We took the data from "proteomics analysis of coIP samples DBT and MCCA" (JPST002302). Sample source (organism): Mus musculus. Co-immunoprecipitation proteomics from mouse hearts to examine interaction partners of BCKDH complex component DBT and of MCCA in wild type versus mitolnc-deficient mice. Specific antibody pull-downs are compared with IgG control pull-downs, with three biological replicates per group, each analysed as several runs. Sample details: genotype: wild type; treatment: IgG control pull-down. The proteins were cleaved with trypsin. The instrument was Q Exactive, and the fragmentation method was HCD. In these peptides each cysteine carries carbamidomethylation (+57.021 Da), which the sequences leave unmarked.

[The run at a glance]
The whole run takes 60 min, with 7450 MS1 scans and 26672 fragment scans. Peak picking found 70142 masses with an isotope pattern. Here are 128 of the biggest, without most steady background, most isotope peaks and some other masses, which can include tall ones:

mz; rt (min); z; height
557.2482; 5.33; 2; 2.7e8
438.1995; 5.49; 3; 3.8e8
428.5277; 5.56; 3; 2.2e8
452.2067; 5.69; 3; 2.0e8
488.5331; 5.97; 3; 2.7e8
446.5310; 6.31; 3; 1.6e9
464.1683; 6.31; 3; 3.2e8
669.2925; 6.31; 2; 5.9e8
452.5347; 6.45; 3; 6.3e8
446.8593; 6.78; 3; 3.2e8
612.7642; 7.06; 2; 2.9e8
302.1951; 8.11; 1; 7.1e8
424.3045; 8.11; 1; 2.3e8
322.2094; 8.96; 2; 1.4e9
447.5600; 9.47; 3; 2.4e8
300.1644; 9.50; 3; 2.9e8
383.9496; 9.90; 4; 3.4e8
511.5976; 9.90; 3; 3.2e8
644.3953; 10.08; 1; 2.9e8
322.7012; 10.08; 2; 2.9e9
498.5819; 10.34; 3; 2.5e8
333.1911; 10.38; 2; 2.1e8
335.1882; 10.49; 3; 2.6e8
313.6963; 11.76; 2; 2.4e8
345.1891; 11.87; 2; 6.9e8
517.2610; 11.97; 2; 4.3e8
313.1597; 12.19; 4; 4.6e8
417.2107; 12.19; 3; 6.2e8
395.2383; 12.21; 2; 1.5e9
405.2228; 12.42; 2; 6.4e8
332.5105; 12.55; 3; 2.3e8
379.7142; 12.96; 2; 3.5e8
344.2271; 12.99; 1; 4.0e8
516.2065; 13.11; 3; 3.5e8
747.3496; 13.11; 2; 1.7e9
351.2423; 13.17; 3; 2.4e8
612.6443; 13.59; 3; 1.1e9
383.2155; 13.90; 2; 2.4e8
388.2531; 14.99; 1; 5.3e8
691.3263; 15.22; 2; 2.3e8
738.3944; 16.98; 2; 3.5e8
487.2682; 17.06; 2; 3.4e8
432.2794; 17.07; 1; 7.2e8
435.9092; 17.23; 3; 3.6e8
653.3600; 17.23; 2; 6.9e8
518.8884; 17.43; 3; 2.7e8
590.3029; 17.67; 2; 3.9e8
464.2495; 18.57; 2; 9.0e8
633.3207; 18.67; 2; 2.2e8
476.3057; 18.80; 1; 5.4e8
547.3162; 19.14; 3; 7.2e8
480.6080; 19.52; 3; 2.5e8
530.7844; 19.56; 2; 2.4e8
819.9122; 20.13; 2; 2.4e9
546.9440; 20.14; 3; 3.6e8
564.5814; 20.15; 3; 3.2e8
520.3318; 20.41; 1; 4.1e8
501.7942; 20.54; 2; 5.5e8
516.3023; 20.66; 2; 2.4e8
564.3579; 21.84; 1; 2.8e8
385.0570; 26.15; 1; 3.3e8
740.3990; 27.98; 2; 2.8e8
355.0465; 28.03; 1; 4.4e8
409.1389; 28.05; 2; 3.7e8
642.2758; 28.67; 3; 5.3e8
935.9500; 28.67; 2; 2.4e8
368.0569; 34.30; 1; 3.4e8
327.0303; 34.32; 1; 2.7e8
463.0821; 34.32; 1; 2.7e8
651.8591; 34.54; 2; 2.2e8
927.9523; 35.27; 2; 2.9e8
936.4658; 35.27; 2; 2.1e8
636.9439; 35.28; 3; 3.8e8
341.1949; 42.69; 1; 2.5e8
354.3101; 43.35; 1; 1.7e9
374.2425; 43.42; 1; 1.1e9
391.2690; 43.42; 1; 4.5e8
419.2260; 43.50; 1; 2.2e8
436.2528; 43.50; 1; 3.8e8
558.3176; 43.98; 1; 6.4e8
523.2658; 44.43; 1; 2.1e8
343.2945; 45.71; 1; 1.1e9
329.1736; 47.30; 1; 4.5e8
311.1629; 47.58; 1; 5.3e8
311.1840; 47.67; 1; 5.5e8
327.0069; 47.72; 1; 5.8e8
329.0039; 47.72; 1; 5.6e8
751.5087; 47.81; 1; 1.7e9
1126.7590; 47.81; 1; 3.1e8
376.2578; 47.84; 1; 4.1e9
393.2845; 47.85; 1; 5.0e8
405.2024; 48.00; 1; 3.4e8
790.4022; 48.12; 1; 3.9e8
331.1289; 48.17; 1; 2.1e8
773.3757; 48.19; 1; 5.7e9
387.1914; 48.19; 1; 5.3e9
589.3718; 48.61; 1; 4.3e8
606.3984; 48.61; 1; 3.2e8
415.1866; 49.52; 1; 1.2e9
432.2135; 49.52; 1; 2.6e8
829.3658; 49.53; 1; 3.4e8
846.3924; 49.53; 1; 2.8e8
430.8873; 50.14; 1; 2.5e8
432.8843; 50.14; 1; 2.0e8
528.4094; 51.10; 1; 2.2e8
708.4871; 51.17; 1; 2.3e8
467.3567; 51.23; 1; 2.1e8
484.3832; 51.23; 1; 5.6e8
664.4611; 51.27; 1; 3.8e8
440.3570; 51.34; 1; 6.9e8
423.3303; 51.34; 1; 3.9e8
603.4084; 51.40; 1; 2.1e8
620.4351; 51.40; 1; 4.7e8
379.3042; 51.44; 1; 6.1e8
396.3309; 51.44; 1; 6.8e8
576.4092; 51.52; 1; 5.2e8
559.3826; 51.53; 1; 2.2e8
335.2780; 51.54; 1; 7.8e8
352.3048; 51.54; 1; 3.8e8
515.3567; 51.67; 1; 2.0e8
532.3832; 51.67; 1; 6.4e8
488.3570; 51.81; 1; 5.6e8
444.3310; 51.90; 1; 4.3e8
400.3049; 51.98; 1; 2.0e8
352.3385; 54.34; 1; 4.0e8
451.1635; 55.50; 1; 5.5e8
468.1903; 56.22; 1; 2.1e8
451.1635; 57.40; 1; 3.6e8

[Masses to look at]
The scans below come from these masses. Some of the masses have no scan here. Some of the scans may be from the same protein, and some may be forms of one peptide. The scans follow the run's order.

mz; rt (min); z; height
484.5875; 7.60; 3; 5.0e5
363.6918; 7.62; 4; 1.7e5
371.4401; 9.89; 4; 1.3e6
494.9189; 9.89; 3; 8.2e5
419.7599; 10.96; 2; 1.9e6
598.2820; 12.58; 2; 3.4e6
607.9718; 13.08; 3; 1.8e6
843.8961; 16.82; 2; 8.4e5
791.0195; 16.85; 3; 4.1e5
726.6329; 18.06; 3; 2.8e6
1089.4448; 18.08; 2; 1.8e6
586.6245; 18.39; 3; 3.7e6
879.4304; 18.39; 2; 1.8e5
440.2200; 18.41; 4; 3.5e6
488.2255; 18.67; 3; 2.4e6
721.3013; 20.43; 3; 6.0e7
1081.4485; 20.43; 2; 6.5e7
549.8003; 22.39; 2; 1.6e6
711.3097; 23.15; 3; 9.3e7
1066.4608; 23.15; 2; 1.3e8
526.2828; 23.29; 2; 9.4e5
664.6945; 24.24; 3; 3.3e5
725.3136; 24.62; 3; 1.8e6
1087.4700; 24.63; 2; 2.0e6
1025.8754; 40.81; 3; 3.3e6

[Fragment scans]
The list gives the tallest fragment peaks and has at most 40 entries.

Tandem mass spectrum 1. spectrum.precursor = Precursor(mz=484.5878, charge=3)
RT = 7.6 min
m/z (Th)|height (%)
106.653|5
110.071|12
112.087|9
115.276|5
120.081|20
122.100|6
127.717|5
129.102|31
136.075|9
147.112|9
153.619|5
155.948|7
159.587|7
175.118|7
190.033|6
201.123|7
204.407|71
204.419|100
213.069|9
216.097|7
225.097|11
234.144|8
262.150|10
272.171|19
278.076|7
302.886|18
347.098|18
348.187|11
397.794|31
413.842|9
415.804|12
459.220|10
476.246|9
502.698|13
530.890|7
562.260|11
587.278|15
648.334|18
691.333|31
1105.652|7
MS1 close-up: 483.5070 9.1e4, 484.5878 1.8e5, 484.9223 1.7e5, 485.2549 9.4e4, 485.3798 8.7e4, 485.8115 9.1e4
Putative peptide: KKEFDISQQNSK (99%)
From: Myosin-6 (Myh6, Q02566)
Annotated peaks:
Imm-F: 120.081
b2^2+: 129.102
y1: 147.112
y2: 234.144
y3: 348.187
y4-NH3: 459.220
y4: 476.246
y5-NH3: 587.278
b5: 648.334
y6: 691.333

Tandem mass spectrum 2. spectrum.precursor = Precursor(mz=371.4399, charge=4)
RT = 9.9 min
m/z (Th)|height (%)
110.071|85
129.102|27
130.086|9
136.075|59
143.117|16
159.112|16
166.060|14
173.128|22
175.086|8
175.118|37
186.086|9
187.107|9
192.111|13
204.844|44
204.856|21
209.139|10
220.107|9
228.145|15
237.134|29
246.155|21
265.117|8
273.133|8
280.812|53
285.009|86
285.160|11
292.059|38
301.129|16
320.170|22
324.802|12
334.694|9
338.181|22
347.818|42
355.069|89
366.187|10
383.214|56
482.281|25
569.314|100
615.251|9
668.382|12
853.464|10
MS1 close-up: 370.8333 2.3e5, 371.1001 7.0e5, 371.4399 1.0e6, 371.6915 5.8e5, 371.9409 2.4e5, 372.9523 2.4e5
Putative peptide: TVHYEGGAVSVHAR (99%)
From: Ryanodine receptor 2 (Ryr2, E9Q401)
Annotated peaks:
Imm-H: 110.071
Imm-Y: 136.075
int. VS-CO: 159.112
a2: 173.128
y1: 175.118
int. GGA: 186.086
int. VS: 187.107
y3^2+: 192.111
int. VH-CO: 209.139
y2-H2O: 228.145
int. VH: 237.134
y2: 246.155
int. HY-CO: 273.133
y5^2+: 285.160
int. HY: 301.129
b3-H2O: 320.170
y6^2+: 334.694
b3: 338.181
y3-NH3: 366.187
y3: 383.214
y4: 482.281
y5: 569.314
y6: 668.382
y9: 853.464

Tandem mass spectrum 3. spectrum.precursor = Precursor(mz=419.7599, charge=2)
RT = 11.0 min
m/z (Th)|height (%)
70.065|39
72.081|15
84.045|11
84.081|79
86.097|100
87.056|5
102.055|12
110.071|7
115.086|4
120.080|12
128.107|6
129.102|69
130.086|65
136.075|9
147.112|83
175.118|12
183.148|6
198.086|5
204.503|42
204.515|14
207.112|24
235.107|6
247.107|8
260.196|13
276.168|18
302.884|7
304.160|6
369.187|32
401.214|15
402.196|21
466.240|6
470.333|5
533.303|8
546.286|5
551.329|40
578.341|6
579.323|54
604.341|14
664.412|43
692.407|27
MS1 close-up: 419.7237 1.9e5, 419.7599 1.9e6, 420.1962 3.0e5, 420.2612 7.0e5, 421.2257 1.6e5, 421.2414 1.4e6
Putative peptide: (+26.02)-DARPLLK (70%)
From: Centrosome-associated protein 350 (Cep350, E9Q309), if the peptide is right
Annotated peaks:
Imm-P: 70.065
Imm-K-NH3: 84.081
Imm-L/I: 86.097
y1-H2O: 129.102
y1-NH3: 130.086
y1: 147.112
y2: 260.196
b3: 369.187
b4: 466.240
y4: 470.333
a5: 551.329
b5: 579.323
a6: 664.412
b6: 692.407

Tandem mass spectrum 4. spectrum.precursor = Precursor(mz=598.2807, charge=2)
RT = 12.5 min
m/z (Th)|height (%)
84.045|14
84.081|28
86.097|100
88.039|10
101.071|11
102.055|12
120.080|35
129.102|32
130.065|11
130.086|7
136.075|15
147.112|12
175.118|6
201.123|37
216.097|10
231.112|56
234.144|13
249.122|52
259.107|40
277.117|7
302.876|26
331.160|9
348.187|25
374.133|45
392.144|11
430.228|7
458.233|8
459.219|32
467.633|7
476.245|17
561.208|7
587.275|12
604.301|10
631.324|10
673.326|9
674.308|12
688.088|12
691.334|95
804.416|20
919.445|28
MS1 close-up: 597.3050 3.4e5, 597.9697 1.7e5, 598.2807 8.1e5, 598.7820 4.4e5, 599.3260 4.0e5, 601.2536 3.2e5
Relative to scan 1, this peptide measures about 256.19 Da lighter. Shared peaks include scan 1's y1, y2, y3, y4 and y6. Moved by the same mass: that scan's b5 to 392.144 (b3 here).
Putative peptide: EFDISQQNSK (99%)
From: Myosin-6 (Myh6, Q02566)
Annotated peaks:
Imm-E-H2O: 84.045
Imm-K-NH3: 84.081
Imm-L/I: 86.097
Imm-D: 88.039
Imm-Q: 101.071
a1: 102.055
Imm-F: 120.080
y1-H2O: 129.102
y1-NH3: 130.086
y1: 147.112
int. IS: 201.123
int. SQ: 216.097
y2: 234.144
a2: 249.122
b2-H2O: 259.107
b2: 277.117
y3-NH3: 331.160
y3: 348.187
b3-H2O: 374.133
b3: 392.144
y4-H2O: 458.233
y4-NH3: 459.219
y4: 476.245
y5-NH3: 587.275
y5: 604.301
y6-H2O: 673.326
y6-NH3: 674.308
y6: 691.334
y7: 804.416
y8: 919.445

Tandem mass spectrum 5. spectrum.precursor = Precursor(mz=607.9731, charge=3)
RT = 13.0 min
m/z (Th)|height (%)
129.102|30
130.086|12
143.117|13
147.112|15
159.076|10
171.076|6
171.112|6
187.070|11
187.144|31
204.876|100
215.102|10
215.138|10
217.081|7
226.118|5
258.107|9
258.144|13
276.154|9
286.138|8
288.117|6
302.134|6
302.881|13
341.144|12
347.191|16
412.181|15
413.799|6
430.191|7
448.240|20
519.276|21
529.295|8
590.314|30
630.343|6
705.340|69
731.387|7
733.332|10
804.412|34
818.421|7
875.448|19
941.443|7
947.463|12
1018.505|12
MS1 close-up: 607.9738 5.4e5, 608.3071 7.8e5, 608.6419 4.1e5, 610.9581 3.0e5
Putative peptide: TLKGETTSEAVDAATAEK (75%)
Annotated peaks:
y1-H2O: 129.102
y1-NH3: 130.086
int. AV-CO: 143.117
y1: 147.112
int. GE-CO: 159.076
int. AV: 171.112
int. GE: 187.070
a2: 187.144
int. VD: 215.102
b2: 215.138
int. SE: 217.081
int. DAA: 258.107
y2-H2O: 258.144
y2: 276.154
int. AVD: 286.138
int. GET: 288.117
int. TAE: 302.134
y3: 347.191
y4: 448.240
y5: 519.276
b5: 529.295
y6: 590.314
b6: 630.343
y7: 705.340
b7: 731.387
y8: 804.412
b8: 818.421
y9: 875.448
b9: 947.463
b10: 1018.505

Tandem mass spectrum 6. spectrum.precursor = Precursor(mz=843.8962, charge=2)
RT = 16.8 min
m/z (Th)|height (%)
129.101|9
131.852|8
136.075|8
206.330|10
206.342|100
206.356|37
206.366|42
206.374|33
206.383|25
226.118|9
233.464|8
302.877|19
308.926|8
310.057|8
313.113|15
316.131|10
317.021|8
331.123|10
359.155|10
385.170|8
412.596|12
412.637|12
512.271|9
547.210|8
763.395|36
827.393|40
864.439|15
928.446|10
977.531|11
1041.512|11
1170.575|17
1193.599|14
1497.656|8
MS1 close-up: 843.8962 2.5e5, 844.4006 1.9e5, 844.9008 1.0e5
Putative peptide: no peptide assigned

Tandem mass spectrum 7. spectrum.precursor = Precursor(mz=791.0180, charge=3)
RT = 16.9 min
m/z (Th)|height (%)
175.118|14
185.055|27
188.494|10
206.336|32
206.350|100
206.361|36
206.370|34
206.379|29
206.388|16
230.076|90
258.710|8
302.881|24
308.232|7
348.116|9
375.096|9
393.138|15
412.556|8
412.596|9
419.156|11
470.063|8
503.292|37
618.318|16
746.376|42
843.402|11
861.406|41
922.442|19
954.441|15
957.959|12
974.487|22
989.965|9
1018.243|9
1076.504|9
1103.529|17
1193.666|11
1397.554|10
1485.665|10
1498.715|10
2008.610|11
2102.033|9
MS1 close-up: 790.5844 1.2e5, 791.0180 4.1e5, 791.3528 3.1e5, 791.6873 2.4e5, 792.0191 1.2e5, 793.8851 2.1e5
Putative peptide: N(+0.98)NYATM(+15.99)RPDSTEIDQDTINR (55%); alternatively NN(+0.98)YATM(+15.99)RPDSTEIDQDTINR (35%); alternatively N(+0.98)NYATMRP(+15.99)DSTEIDQDTINR (5%)
These differ only in where the modification sits.
From: Collagen alpha-2(VI) chain (Col6a2, Q02788)
Annotated peaks, assuming the first:
y1: 175.118
b2: 230.076
b3: 393.138
y4: 503.292
y5: 618.318
y6: 746.376
y7: 861.406
y16-CH4SO^2+: 922.442
y16^2+: 954.441
y17-CH4SO^2+: 957.959
y8: 974.487
y17^2+: 989.965
y9: 1103.529
b12: 1397.554
y13-H2O: 1485.665

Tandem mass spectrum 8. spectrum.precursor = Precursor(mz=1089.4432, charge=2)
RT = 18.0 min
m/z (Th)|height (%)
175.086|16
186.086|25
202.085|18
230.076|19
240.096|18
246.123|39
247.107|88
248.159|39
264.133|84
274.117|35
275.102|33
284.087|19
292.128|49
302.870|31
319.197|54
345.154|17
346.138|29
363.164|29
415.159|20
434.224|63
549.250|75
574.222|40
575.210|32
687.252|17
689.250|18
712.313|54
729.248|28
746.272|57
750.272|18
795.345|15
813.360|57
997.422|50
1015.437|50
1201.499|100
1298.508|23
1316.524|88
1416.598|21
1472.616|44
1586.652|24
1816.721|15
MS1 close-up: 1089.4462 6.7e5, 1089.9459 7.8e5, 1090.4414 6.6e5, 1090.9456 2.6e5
Putative peptide: QYANDNGVDGEW(+15.99)TYDDATK (90%)
From: Immunoglobulin G-binding protein G (spg, P06654, Streptococcus sp.), a common contaminant
Annotated peaks:
int. AN: 186.086
int. ND: 230.076
y2: 248.159
a2: 264.133
b2-H2O: 274.117
b2-NH3: 275.102
b2: 292.128
y3: 319.197
b3-H2O: 345.154
b3-NH3: 346.138
b3: 363.164
int. ANDN: 415.159
y4: 434.224
y5: 549.250
b5-H2O: 574.222
b5-NH3: 575.210
b6-NH3: 689.250
y6: 712.313
b7-NH3: 746.272
y7-H2O: 795.345
y7: 813.360
y8-H2O: 997.422
y8: 1015.437
y10: 1201.499
y11-H2O: 1298.508
y11: 1316.524
y13: 1472.616
y14: 1586.652

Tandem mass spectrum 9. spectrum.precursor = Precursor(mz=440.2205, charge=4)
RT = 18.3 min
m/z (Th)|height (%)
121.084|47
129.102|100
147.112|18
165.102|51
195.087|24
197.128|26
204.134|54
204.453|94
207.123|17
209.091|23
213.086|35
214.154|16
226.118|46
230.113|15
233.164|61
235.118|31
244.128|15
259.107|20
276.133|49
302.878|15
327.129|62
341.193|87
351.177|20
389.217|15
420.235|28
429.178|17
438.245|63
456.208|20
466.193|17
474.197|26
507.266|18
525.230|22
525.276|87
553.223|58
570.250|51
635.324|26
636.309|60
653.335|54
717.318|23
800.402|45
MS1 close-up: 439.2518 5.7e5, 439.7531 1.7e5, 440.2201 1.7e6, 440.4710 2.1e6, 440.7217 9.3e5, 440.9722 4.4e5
Putative peptide: DKPDNFQLFQSPHGK (99%)
From: Serotransferrin (TF, Q29443, Bos taurus), a common contaminant
Annotated peaks:
y1-H2O: 129.102
y1: 147.112
int. HG: 195.087
y2: 204.134
int. PH-CO: 207.123
int. PD: 213.086
b2-H2O: 226.118
int. PH: 235.118
b2: 244.128
int. FQ: 276.133
int. PDN: 327.129
y3: 341.193
int. FQL: 389.217
y4-H2O: 420.235
y4: 438.245
b4: 456.208
int. PDNF: 474.197
y5-H2O: 507.266
y5: 525.276
b5-NH3: 553.223
b5: 570.250
y6-H2O: 635.324
y6-NH3: 636.309
y6: 653.335
b6: 717.318
y7: 800.402

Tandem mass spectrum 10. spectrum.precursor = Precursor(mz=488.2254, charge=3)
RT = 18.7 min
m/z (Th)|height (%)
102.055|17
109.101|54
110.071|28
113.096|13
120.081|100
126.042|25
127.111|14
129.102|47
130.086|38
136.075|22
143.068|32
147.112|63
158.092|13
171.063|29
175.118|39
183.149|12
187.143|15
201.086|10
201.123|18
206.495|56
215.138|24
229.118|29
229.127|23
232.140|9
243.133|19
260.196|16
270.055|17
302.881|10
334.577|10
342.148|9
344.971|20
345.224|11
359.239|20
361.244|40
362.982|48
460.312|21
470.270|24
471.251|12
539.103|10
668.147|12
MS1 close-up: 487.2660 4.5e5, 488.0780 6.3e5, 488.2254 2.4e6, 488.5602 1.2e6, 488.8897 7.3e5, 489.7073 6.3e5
Putative peptide: not identified

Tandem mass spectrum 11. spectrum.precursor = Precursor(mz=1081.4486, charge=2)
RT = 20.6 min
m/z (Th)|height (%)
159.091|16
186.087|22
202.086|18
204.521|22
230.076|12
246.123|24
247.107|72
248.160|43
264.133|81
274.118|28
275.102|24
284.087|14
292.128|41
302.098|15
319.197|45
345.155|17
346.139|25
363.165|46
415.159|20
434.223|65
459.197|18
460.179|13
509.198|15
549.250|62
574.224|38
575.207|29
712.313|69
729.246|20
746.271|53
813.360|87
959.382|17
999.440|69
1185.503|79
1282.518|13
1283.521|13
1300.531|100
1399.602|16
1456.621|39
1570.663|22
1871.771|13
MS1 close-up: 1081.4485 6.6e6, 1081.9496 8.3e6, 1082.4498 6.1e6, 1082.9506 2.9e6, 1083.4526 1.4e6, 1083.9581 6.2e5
Relative to scan 8, the neutral mass is about 15.99 Da lighter. Recurring here: scan 8's b2, b3, y2, y3, y4, y5, y6 and y7. Shifted by that mass: that scan's y8 to 999.440, y10 to 1185.503, y11 to 1300.531, y13 to 1456.621, y14 to 1570.663.
Putative peptide: QYANDNGVDGEWTYDDATK (99%)
From: Immunoglobulin G-binding protein G (spg, P06654, Streptococcus sp.), a common contaminant
Annotated peaks:
Imm-W: 159.091
int. AN: 186.087
int. ND: 230.076
y2: 248.160
a2: 264.133
b2-H2O: 274.118
b2-NH3: 275.102
int. DGE-H2O: 284.087
b2: 292.128
int. DGE: 302.098
y3: 319.197
b3-H2O: 345.155
b3-NH3: 346.139
b3: 363.165
int. ANDN: 415.159
y4: 434.223
b4-H2O: 459.197
b4-NH3: 460.179
y5: 549.250
b5-H2O: 574.224
b5-NH3: 575.207
y6: 712.313
b7-NH3: 746.271
y7: 813.360
b9-H2O: 959.382
y8: 999.440
y10: 1185.503
y11-H2O: 1282.518
y11-H2O iso1: 1283.521
y11: 1300.531
y12: 1399.602
y13: 1456.621
y14: 1570.663

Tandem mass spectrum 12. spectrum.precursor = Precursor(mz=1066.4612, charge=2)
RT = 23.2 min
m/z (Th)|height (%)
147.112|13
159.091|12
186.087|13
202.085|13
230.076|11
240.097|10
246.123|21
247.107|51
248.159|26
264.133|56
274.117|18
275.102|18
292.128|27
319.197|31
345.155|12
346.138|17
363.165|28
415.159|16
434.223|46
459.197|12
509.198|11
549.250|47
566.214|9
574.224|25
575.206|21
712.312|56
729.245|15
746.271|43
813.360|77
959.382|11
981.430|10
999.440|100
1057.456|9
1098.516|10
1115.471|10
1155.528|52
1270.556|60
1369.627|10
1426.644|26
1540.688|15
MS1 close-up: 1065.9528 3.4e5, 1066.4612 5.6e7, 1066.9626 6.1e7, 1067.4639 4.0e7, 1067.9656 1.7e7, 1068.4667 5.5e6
Putative peptide: QYANDNGVDGVWTYDDATK (99%)
From: Immunoglobulin G-binding protein G (spg, P06654, Streptococcus sp.), a common contaminant
Annotated peaks:
y1: 147.112
Imm-W: 159.091
int. AN: 186.087
int. ND: 230.076
y2: 248.159
a2: 264.133
b2-H2O: 274.117
b2-NH3: 275.102
b2: 292.128
y3: 319.197
b3-H2O: 345.155
b3-NH3: 346.138
b3: 363.165
int. ANDN: 415.159
y4: 434.223
b4-H2O: 459.197
y5: 549.250
b5-H2O: 574.224
b5-NH3: 575.206
y6: 712.312
b7-NH3: 746.271
y7: 813.360
b9-H2O: 959.382
y8-H2O: 981.430
y8: 999.440
p-H2O^2+: 1057.456
y9: 1098.516
b11-H2O: 1115.471
y10: 1155.528
y11: 1270.556
y12: 1369.627
y13: 1426.644
y14: 1540.688

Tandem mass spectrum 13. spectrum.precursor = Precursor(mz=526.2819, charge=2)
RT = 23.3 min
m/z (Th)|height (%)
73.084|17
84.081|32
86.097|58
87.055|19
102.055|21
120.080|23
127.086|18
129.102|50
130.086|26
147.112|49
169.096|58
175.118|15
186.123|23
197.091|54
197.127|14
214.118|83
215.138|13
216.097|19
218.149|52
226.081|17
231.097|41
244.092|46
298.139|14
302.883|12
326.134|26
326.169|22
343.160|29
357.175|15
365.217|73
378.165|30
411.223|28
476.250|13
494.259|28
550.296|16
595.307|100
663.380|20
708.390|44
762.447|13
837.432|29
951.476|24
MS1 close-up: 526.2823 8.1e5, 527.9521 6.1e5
Putative peptide: AAM(+15.99)VLFLDR (55%); alternatively ASMVLFLDR (30%)
The fragments do not clearly separate these candidates.
From: Ryanodine receptor 2 (Ryr2, E9Q401), if the peptide is right
Annotated peaks, assuming the first:
Imm-L/I: 86.097
Imm-F: 120.080
y1: 175.118
y4: 550.296
y5: 663.380
y6: 762.447

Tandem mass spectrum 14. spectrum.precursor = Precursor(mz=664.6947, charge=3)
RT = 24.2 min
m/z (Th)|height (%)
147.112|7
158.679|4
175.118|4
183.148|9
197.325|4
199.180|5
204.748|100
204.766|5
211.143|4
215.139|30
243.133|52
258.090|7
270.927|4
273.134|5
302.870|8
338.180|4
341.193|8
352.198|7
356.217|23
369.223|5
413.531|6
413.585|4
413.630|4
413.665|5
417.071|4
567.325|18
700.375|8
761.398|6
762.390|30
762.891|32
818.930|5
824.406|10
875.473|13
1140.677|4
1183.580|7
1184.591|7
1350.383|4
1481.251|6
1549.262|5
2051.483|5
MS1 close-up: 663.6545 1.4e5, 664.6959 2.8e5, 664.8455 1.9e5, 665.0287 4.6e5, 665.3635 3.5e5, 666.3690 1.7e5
Putative peptide: IELLPSRPYVPCPTPPR (99%)
From: AT-rich interactive domain-containing protein 1A (Arid1a, A2BH40)
Annotated peaks:
y1: 175.118
int. LP-CO: 183.148
int. LP: 211.143
a2: 215.139
b2: 243.133
int. PC: 258.090
int. PSR: 341.193
y3-NH3: 352.198
b3: 356.217
y3: 369.223
y5: 567.325
int. PSRPYV: 700.375
y13^2+: 762.390
y13^2+ iso1: 762.891
y14^2+: 818.930
y7: 824.406
y15^2+: 875.473
y10: 1183.580
y10 iso1: 1184.591

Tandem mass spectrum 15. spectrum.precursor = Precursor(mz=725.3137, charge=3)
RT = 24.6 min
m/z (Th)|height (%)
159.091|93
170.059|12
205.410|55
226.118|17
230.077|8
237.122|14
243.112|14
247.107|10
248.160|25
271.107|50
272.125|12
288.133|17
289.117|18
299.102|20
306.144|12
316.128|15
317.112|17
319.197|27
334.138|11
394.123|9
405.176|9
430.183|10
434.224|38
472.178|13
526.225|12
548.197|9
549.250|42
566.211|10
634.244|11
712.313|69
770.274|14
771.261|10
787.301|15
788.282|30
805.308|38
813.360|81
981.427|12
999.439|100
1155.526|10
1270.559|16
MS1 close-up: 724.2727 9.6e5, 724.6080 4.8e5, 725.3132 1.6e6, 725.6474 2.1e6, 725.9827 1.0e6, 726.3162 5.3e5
Relative to scan 12, the neutral mass is about 42.01 Da heavier. Shared peaks include that scan's y3, y4, y5, y6, y7, y8, y10 and y11. Shifted by that mass: scan 12's b2 to 334.138, b3 to 405.176.
Putative peptide: (+42.01)-QYANDNGVDGVWTYDDATK (85%)
From: Immunoglobulin G-binding protein G (spg, P06654, Streptococcus sp.), a common contaminant
Annotated peaks:
Imm-W: 159.091
int. ND: 230.077
y2: 248.160
int. GVD: 272.125
int. WT: 288.133
a2: 306.144
b2-H2O: 316.128
b2-NH3: 317.112
y3: 319.197
b2: 334.138
int. YDD: 394.123
b3: 405.176
y4: 434.224
y5: 549.250
b5: 634.244
y6: 712.313
b7-H2O: 787.301
b7-NH3: 788.282
b7: 805.308
y7: 813.360
y8-H2O: 981.427
y8: 999.439
y10: 1155.526
y11: 1270.559

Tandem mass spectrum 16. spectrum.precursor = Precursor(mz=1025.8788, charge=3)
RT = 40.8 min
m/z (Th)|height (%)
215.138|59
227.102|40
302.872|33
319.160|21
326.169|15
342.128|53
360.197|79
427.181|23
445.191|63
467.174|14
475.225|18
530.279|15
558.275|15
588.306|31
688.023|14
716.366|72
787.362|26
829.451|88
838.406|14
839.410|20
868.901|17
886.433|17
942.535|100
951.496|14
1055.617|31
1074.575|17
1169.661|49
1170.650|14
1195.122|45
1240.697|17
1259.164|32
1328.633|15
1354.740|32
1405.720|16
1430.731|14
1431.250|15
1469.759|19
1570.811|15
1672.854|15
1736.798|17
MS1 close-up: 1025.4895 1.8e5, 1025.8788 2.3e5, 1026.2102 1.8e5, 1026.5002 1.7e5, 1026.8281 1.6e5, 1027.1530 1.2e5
Putative peptide: TIEDLKSKIIIATQEN(+0.98)AQFTLQIDNAR picked at isotope +1 (40%); alternatively TIEDLKSKIIIATQ(+0.98)ENAQFTLQIDNAR picked at isotope +1 (10%); alternatively TIEDLKSKIIIATQENAQ(+0.98)FTLQIDNAR picked at isotope +1 (5%)
From: Keratin, type I cytoskeletal 16 (Krt16, Q9Z2K1) (or a close relative), a common contaminant, if the peptide is right
Annotated peaks, assuming the first:
b2: 215.138
b3-H2O: 326.169
y3: 360.197
y4: 475.225
y9-H2O^2+: 530.279
y5: 588.306
y6: 716.366
y7: 829.451

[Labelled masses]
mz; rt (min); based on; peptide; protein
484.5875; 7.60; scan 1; KKEFDISQQNSK; Myh6
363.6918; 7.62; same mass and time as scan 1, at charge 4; KKEFDISQQNSK; Myh6
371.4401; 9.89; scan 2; TVHYEGGAVSVHAR; Ryr2
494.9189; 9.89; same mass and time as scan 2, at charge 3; TVHYEGGAVSVHAR; Ryr2
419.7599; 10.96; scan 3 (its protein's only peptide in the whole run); (+26.02)-DARPLLK (uncertain); Cep350, if the peptide is right (rests on one peptide)
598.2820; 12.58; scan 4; EFDISQQNSK; Myh6
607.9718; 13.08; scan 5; TLKGETTSEAVDAATAEK (uncertain); -
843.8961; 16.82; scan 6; unknown; -
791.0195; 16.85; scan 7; N(+0.98)NYATM(+15.99)RPDSTEIDQDTINR (site uncertain); Col6a2
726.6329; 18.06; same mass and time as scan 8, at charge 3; QYANDNGVDGEW(+15.99)TYDDATK; spg of Streptococcus sp., a contaminant
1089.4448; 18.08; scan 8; QYANDNGVDGEW(+15.99)TYDDATK; spg of Streptococcus sp., a contaminant
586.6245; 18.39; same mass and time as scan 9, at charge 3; DKPDNFQLFQSPHGK; TF of Bos taurus, a contaminant
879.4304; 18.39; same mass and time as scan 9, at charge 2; DKPDNFQLFQSPHGK; TF of Bos taurus, a contaminant
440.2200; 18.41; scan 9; DKPDNFQLFQSPHGK; TF of Bos taurus, a contaminant
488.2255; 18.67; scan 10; unknown; -
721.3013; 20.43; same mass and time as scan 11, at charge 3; QYANDNGVDGEWTYDDATK; spg of Streptococcus sp., a contaminant
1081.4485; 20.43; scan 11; QYANDNGVDGEWTYDDATK; spg of Streptococcus sp., a contaminant
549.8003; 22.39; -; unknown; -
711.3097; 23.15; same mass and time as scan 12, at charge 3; QYANDNGVDGVWTYDDATK; spg of Streptococcus sp., a contaminant
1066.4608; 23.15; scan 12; QYANDNGVDGVWTYDDATK; spg of Streptococcus sp., a contaminant
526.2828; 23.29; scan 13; AAM(+15.99)VLFLDR (uncertain); Ryr2, if the peptide is right
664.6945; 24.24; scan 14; IELLPSRPYVPCPTPPR; Arid1a
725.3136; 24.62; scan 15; (+42.01)-QYANDNGVDGVWTYDDATK; spg of Streptococcus sp., a contaminant
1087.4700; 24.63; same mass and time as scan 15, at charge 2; (+42.01)-QYANDNGVDGVWTYDDATK; spg of Streptococcus sp., a contaminant
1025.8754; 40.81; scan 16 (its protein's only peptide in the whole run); TIEDLKSKIIIATQEN(+0.98)AQFTLQIDNAR picked at isotope +1 (only a guess); Krt16 (or a close relative), a contaminant, if the peptide is right (rests on one peptide)

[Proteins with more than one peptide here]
- Scans 1 and 4: 2 peptides of Myosin-6 (Myh6, Q02566). These scans cover residues 1084-1095 of its 1938 residues.
- Scans 8, 11, 12 and 15: 2 peptides of Immunoglobulin G-binding protein G (spg, P06654, Streptococcus sp.), a common contaminant. These scans cover residues 258-276 and 328-346 of its 448 residues.